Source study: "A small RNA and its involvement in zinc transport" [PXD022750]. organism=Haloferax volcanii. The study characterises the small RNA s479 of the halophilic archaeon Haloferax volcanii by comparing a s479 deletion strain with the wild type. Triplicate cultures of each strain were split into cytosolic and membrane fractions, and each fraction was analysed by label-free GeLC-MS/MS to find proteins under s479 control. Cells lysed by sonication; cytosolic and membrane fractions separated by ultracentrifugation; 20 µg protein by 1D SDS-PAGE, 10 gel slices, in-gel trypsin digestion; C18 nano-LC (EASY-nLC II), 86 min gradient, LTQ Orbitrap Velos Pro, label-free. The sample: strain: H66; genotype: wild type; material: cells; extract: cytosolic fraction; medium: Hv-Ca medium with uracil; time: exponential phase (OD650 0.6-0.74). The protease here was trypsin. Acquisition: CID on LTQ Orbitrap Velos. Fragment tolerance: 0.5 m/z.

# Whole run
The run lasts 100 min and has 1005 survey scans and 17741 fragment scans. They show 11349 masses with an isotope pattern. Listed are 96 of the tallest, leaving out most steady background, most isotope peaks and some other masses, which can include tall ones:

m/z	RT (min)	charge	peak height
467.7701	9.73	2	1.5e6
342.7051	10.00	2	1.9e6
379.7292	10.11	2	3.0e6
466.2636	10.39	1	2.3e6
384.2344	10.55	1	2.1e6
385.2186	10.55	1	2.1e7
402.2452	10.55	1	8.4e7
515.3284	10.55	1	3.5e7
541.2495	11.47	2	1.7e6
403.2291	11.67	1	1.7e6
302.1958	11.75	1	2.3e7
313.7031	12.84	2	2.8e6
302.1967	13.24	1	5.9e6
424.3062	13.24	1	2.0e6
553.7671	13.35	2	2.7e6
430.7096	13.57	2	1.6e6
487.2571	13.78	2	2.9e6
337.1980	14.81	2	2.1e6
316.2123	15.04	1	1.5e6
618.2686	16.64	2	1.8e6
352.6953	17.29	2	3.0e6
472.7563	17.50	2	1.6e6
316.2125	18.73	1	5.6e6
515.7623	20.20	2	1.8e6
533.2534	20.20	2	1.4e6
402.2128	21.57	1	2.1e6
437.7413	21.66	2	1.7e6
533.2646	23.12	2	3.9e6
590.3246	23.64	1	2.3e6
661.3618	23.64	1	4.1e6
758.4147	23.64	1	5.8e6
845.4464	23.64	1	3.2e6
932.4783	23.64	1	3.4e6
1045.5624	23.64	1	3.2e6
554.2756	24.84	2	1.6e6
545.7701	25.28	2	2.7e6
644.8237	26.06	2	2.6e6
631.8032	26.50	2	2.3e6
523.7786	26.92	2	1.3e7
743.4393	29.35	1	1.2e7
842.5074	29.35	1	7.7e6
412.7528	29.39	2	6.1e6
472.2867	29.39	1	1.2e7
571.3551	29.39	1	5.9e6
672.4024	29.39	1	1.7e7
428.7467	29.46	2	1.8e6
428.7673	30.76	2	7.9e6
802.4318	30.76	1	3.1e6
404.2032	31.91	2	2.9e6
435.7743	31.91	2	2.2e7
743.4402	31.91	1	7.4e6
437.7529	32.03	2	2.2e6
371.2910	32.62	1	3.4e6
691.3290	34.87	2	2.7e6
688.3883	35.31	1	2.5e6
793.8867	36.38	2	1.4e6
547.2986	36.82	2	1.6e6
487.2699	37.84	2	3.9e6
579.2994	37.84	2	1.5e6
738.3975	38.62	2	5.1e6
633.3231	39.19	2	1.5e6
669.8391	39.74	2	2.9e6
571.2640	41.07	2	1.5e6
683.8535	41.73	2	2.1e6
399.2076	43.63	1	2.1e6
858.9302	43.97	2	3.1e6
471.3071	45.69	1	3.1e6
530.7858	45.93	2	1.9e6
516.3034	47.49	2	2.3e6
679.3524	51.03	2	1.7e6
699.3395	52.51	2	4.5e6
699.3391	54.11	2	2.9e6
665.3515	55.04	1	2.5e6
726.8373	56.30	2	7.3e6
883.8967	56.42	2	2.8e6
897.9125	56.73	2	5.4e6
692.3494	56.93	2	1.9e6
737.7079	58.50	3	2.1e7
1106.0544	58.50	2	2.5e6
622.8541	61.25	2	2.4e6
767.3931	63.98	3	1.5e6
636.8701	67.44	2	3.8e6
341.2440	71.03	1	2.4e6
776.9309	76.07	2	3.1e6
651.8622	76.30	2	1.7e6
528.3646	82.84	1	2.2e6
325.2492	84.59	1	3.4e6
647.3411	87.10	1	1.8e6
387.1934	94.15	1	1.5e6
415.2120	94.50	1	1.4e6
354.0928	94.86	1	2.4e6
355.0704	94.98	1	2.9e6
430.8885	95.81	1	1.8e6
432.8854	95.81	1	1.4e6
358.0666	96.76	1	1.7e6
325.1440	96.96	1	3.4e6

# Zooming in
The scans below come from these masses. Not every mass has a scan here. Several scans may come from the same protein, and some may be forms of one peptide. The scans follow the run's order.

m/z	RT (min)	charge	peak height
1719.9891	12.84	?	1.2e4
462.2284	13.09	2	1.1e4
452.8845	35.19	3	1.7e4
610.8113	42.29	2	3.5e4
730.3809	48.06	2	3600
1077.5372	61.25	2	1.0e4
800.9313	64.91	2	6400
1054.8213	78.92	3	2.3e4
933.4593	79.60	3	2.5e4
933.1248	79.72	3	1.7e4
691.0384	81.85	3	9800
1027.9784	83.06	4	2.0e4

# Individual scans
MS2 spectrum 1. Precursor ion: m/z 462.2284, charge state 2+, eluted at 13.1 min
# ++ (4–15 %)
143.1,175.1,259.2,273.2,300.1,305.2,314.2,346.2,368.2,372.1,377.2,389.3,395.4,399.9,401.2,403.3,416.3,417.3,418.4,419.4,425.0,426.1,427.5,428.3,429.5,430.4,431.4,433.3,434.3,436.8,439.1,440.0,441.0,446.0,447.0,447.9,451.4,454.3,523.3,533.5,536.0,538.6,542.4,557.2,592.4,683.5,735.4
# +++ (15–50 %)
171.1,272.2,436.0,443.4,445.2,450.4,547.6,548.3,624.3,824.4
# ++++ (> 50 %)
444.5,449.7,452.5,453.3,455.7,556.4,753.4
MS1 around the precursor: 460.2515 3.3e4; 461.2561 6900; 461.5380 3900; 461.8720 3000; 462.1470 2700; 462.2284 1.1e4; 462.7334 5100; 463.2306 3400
First choice: VAETSMTGK, probability 99%
Source protein: Thermosome subunit 2 (cct2, O30560)
Peak assignments: a2 at 143.1, b2 at 171.1, a3 at 272.2, b3 at 300.1, y3 at 305.2, y7++ at 377.2, b4 at 401.2, y4 at 436.0, parent-H2O++ at 453.3, y5 at 523.3, y6 at 624.3, y7-H2O at 735.4, y7 at 753.4, y8 at 824.4

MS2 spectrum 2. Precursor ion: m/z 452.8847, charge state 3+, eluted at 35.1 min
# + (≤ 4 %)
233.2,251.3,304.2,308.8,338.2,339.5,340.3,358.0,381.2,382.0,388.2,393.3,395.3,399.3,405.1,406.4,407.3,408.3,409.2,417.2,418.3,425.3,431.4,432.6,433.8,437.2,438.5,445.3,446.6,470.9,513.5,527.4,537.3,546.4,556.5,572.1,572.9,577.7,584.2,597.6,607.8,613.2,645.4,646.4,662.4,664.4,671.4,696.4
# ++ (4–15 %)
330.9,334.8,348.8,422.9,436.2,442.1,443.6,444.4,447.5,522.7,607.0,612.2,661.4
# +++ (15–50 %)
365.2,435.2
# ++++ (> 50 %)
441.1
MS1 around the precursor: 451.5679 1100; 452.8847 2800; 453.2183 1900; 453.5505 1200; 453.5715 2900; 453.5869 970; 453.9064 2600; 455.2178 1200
First choice: GSTDHVVDELER, probability 90%
Source protein: Thermosome subunit 2 (cct2, O30560)
Peak assignments: b7++ at 348.8, b8++ at 406.4, y3 at 417.2, b9++ at 470.9, y4 at 546.4, y10++ at 607.0, y5 at 661.4, y5 isotope at 662.4

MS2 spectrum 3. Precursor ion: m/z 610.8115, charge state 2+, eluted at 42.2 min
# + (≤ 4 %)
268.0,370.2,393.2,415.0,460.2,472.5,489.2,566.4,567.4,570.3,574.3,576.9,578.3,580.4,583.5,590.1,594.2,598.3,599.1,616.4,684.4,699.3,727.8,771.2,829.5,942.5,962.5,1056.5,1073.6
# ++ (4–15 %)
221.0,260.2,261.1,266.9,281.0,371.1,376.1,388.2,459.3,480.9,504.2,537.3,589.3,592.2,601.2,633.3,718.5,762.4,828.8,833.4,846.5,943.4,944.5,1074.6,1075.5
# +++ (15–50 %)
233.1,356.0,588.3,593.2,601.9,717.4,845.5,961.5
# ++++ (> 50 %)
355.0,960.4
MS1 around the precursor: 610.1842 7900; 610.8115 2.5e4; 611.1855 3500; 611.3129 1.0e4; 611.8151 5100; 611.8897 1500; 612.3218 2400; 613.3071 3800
First choice: FLDQEEAQLK, probability 99%
Source protein: Thermosome subunit 2 (cct2, O30560)
Peak assignments: a2 at 233.1, y2 at 260.2, b2 at 261.1, y3-H2O at 370.2, y3-NH3 at 371.1, b3 at 376.1, y3 at 388.2, y4 at 459.3, y4 isotope at 460.2, y8++ at 480.9, b4 at 504.2, y9++ at 537.3, y5-H2O at 570.3, y5 at 588.3, y5 isotope at 589.3, parent-H2O++ at 601.9, b5 at 633.3, y6-H2O at 699.3, y6 at 717.4, y6 isotope at 718.5, b6 at 762.4, b7 at 833.4, y7 at 845.5, y7 isotope at 846.5, b8-H2O or y8-NH3 at 943.4, y8 at 960.4, y9 at 1073.6, b9 at 1074.6, b9 isotope at 1075.5

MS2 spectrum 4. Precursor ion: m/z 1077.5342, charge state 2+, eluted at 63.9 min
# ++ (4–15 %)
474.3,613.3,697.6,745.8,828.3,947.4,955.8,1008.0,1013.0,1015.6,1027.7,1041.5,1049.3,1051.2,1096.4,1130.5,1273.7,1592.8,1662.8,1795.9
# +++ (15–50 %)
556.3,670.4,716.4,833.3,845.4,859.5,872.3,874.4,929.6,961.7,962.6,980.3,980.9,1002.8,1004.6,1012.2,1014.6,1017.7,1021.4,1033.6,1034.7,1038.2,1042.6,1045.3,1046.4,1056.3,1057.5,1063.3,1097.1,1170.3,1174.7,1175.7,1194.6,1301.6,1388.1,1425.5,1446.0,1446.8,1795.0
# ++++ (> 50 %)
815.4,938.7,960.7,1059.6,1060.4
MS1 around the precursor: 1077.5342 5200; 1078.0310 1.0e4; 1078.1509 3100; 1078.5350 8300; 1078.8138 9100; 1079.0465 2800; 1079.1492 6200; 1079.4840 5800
First choice: M(ox)LVDSM(ox)GDVTITNDGVTILK, probability 99%
Source protein: Thermosome subunit 2 (cct2, O30560)
Peak assignments: y4 at 474.3, y8 at 859.5, y18-H2O++ at 938.7, y9 at 960.7, y9 isotope at 961.7, b9 at 980.3, b10-H2O at 1063.3, y11 at 1174.7, y11 isotope at 1175.7, b11 at 1194.6, y12 at 1273.7, y14 at 1446.0, y15 at 1592.8, b16-H2O or y16-NH3 at 1662.8, y17 at 1795.0, y17 isotope at 1795.9

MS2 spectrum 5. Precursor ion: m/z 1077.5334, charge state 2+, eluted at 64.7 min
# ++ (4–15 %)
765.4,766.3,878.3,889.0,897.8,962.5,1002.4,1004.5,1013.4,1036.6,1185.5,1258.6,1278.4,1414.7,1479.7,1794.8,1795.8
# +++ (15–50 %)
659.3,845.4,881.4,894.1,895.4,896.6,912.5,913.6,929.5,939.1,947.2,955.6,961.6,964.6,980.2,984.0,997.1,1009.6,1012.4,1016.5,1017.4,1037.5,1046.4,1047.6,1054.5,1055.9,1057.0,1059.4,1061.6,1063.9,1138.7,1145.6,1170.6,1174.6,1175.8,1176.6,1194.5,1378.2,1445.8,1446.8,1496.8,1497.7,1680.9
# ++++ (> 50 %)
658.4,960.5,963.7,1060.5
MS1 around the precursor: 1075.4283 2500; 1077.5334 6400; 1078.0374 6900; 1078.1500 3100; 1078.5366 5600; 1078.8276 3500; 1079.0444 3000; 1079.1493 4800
The same precursor as scan 4. Recurring here: scan 4's b9, b11, y9, y11, y14 and y17.
First choice: M(ox)LVDSM(ox)GDVTITNDGVTILK, probability 90%; else DIPVGDSVLLESGDVPAEGER, probability 5%
Source protein: Thermosome subunit 2 (cct2, O30560)
Peak assignments (first sequence): b8 at 881.4, y9 at 960.5, y9 isotope at 961.6, b9 at 980.2, y11 at 1174.6, y11 isotope at 1175.8, b11 at 1194.5, y14 at 1445.8, y14 isotope at 1446.8, b16 at 1680.9, y17 at 1794.8, y17 isotope at 1795.8

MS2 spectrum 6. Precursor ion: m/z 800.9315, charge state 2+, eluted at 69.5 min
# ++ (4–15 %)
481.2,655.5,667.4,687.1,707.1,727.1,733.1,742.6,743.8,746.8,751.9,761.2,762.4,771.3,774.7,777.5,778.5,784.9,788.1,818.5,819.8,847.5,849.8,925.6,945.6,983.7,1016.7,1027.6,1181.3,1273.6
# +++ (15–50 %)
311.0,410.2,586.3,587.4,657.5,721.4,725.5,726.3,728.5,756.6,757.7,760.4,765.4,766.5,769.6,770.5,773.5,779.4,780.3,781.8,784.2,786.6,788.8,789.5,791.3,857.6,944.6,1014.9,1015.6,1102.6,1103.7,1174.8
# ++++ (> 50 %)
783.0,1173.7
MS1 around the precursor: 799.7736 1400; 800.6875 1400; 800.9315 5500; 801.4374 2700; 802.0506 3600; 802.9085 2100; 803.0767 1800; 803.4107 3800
First choice: EQAVASASEAANLVLK, probability 99%
Source protein: Thermosome subunit 2 (cct2, O30560)
Peak assignments: b4-H2O at 410.2, b5-H2O at 481.2, b6 or y5 at 586.3, y6 at 657.5, y7 at 728.5, y8 at 857.6, y9 at 944.6, y9 isotope at 945.6, y10 at 1015.6, y10 isotope at 1016.7, y11 at 1102.6, y11 isotope at 1103.7, y12 at 1173.7, y12 isotope at 1174.8

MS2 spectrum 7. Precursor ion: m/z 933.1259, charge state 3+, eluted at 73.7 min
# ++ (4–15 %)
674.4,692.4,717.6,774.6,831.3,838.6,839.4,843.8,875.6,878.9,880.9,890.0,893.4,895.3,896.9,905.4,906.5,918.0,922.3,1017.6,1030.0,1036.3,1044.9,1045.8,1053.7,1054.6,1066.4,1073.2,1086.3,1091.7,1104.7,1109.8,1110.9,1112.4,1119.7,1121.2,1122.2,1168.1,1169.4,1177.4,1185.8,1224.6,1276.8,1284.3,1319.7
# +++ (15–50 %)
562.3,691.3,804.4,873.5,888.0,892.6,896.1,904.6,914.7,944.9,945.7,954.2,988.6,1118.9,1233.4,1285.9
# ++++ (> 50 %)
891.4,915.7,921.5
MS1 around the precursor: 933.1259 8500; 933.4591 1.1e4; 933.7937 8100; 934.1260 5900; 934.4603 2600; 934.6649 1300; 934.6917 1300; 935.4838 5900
First choice: QVTVEANDGSHVVDLENVSIETQTGR, probability 90%
Source protein: Thermosome subunit 2 (cct2, O30560)
Peak assignments: y5 at 562.3, y6 at 691.3, y6 isotope at 692.4, y7 at 804.4, b16-H2O++ at 838.6, y8-H2O at 873.5, y16-H2O++ at 890.0, y8 at 891.4, y8 isotope at 892.6, b17++ at 904.6, b18-H2O++ at 944.9, b18++ at 954.2, b19-H2O++ at 988.6, y10 at 1104.7, y21++ at 1121.2, b22++ at 1169.4, y22++ at 1185.8, b23++ at 1233.4, y24++ at 1285.9

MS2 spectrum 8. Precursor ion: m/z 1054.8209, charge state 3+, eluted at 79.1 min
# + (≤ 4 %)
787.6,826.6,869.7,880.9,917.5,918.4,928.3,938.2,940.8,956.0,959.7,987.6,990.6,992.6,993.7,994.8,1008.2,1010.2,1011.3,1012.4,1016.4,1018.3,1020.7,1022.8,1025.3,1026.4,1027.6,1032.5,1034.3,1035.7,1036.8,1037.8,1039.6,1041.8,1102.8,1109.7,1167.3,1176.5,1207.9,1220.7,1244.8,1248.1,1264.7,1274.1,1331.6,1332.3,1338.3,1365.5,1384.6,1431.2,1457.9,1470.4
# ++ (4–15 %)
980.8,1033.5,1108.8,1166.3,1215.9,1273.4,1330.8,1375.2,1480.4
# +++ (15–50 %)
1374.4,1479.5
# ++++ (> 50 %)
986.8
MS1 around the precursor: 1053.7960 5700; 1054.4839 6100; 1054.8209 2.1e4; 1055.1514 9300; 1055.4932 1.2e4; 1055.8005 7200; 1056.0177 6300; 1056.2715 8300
First choice: none found

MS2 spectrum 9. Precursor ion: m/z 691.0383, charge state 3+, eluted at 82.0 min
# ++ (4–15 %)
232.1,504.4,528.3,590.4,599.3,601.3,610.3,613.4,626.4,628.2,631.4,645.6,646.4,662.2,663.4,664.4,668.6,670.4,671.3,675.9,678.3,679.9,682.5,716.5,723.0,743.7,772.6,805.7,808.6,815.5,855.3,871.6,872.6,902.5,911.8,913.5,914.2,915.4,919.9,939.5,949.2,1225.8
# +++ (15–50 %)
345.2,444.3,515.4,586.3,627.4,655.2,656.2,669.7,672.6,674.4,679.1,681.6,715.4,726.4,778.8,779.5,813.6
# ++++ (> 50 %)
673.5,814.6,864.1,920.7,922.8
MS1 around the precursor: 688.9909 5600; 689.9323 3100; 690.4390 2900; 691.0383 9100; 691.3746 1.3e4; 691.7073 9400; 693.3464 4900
First choice: NITGAAVVSDLDSIEAAVLGR, probability 99%
Source protein: Thermosome subunit 2 (cct2, O30560)
Peak assignments: y2 at 232.1, y3 at 345.2, y4 at 444.3, y5 at 515.4, b6 at 528.3, y6 at 586.3, b7-NH3 at 610.3, b13-H2O++ at 613.4, b7 at 627.4, b7 isotope at 628.2, y13++ at 673.5, b14++ at 679.1, y7 at 715.4, y7 isotope at 716.5, y14++ at 723.0, b8 at 726.4, b15++ at 743.7, y15++ at 772.6, b9 at 813.6, b17++ at 814.6, b18++ at 864.1, b19-H2O++ at 911.8, b19++ at 920.7, y19++ at 922.8, b20++ at 949.2

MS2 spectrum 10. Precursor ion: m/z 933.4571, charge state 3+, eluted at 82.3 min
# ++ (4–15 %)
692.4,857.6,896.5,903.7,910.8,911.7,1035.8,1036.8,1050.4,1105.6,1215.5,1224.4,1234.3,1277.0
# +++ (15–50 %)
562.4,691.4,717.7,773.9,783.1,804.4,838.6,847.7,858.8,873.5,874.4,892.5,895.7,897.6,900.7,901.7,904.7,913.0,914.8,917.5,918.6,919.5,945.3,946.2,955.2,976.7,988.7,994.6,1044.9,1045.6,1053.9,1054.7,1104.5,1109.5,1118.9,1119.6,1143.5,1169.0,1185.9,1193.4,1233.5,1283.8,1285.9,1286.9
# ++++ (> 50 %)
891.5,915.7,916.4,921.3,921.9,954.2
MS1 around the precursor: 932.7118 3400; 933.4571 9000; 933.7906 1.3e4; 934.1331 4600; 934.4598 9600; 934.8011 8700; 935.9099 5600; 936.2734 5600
First choice: QVTVEANDGSHVVDLENVSIETQTGR isolated at M+1, probability 75%; else QVTVEANDGSHVVDLEN(deam)VSIETQTGR, probability 5%
Source protein: Thermosome subunit 2 (cct2, O30560), if the peptide is right
Peak assignments (first sequence): y5 at 562.4, y6 at 691.4, y6 isotope at 692.4, b15++ at 783.1, y7 at 804.4, b16++ at 847.7, y8-H2O at 873.5, y8-H2O isotope at 874.4, y8 at 891.5, y8 isotope at 892.5, b17++ at 904.7, b18++ at 954.2, b19-H2O++ at 988.7, y10 at 1104.5, y10 isotope at 1105.6, b21++ at 1118.9, y22++ at 1185.9, b23++ or y11 at 1233.5, b24++ at 1283.8, y24++ at 1285.9

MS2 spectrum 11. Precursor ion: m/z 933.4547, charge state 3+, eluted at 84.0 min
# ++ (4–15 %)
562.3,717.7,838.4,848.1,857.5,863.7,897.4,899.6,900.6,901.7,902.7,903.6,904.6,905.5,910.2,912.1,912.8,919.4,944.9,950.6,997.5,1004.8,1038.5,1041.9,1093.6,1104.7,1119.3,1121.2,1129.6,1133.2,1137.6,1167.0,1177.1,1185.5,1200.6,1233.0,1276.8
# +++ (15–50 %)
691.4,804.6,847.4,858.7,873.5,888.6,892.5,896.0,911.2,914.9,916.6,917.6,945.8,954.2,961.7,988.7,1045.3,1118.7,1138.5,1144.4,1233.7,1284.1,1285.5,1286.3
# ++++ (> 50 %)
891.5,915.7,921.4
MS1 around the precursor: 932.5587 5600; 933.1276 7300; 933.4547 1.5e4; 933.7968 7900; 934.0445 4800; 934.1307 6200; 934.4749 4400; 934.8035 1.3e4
First choice: QVTVEANDGSHVVDLENVSIETQTGR isolated at M+1, probability 85%
Source protein: Thermosome subunit 2 (cct2, O30560)
Peak assignments: y5 at 562.3, y6 at 691.4, y7 at 804.6, b8 at 857.5, y8-H2O at 873.5, y8 at 891.5, y8 isotope at 892.5, b18++ at 954.2, b19++ at 997.5, b20-H2O++ at 1045.3, y10 at 1104.7, b21++ at 1118.7, y21++ at 1121.2, b11 at 1138.5, y11 at 1233.7

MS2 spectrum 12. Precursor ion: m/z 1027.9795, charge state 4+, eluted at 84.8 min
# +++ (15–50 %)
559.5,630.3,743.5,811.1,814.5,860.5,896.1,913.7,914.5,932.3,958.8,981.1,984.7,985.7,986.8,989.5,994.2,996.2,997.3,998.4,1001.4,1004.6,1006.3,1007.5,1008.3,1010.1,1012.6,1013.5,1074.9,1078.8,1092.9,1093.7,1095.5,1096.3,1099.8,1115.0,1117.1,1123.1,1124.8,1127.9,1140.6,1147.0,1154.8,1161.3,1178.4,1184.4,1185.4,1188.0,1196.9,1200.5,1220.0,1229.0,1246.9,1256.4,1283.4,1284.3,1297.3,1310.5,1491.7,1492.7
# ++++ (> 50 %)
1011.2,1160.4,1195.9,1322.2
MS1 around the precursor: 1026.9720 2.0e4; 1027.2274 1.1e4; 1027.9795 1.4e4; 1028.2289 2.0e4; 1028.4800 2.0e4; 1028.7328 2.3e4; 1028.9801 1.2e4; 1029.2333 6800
First choice: EM(ox)DIDNPTAEM(ox)IVEVAETQEDEAGDGTTTAVAIAGELLK, probability 90%
Source protein: Thermosome subunit 2 (cct2, O30560)
Peak assignments: y5 at 559.5, y6 at 630.3, y7 at 743.5, y8 at 814.5, y9 at 913.7, y9 isotope at 914.5, b8 at 932.3, y20++ at 981.1, y10 at 984.7, b18++ at 1011.2, y22++ at 1095.5, y23++ at 1160.4, y24++ at 1195.9, b23++ at 1297.3, b13 at 1491.7, b13 isotope at 1492.7

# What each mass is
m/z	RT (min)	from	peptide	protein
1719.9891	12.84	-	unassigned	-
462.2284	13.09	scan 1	VAETSMTGK	cct2
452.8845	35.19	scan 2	GSTDHVVDELER	cct2
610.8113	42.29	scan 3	FLDQEEAQLK	cct2
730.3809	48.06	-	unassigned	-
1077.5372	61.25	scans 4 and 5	M(ox)LVDSM(ox)GDVTITNDGVTILK	cct2
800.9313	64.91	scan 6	EQAVASASEAANLVLK	cct2
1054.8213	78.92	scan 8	unassigned	-
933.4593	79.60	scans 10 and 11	QVTVEANDGSHVVDLENVSIETQTGR isolated at M+1	cct2
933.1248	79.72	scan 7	QVTVEANDGSHVVDLENVSIETQTGR	cct2
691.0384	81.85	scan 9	NITGAAVVSDLDSIEAAVLGR	cct2
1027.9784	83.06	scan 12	EM(ox)DIDNPTAEM(ox)IVEVAETQEDEAGDGTTTAVAIAGELLK	cct2

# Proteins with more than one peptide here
- Scans 1, 2, 3, 4, 5, 6, 7, 9, 11 and 12: 8 peptides of Thermosome subunit 2 (cct2, O30560). These scans cover residues 53-111, 159-167, 186-211, 271-280, 329-349, 379-390 and 503-518 of its 557 residues. Scan 10 may belong here too.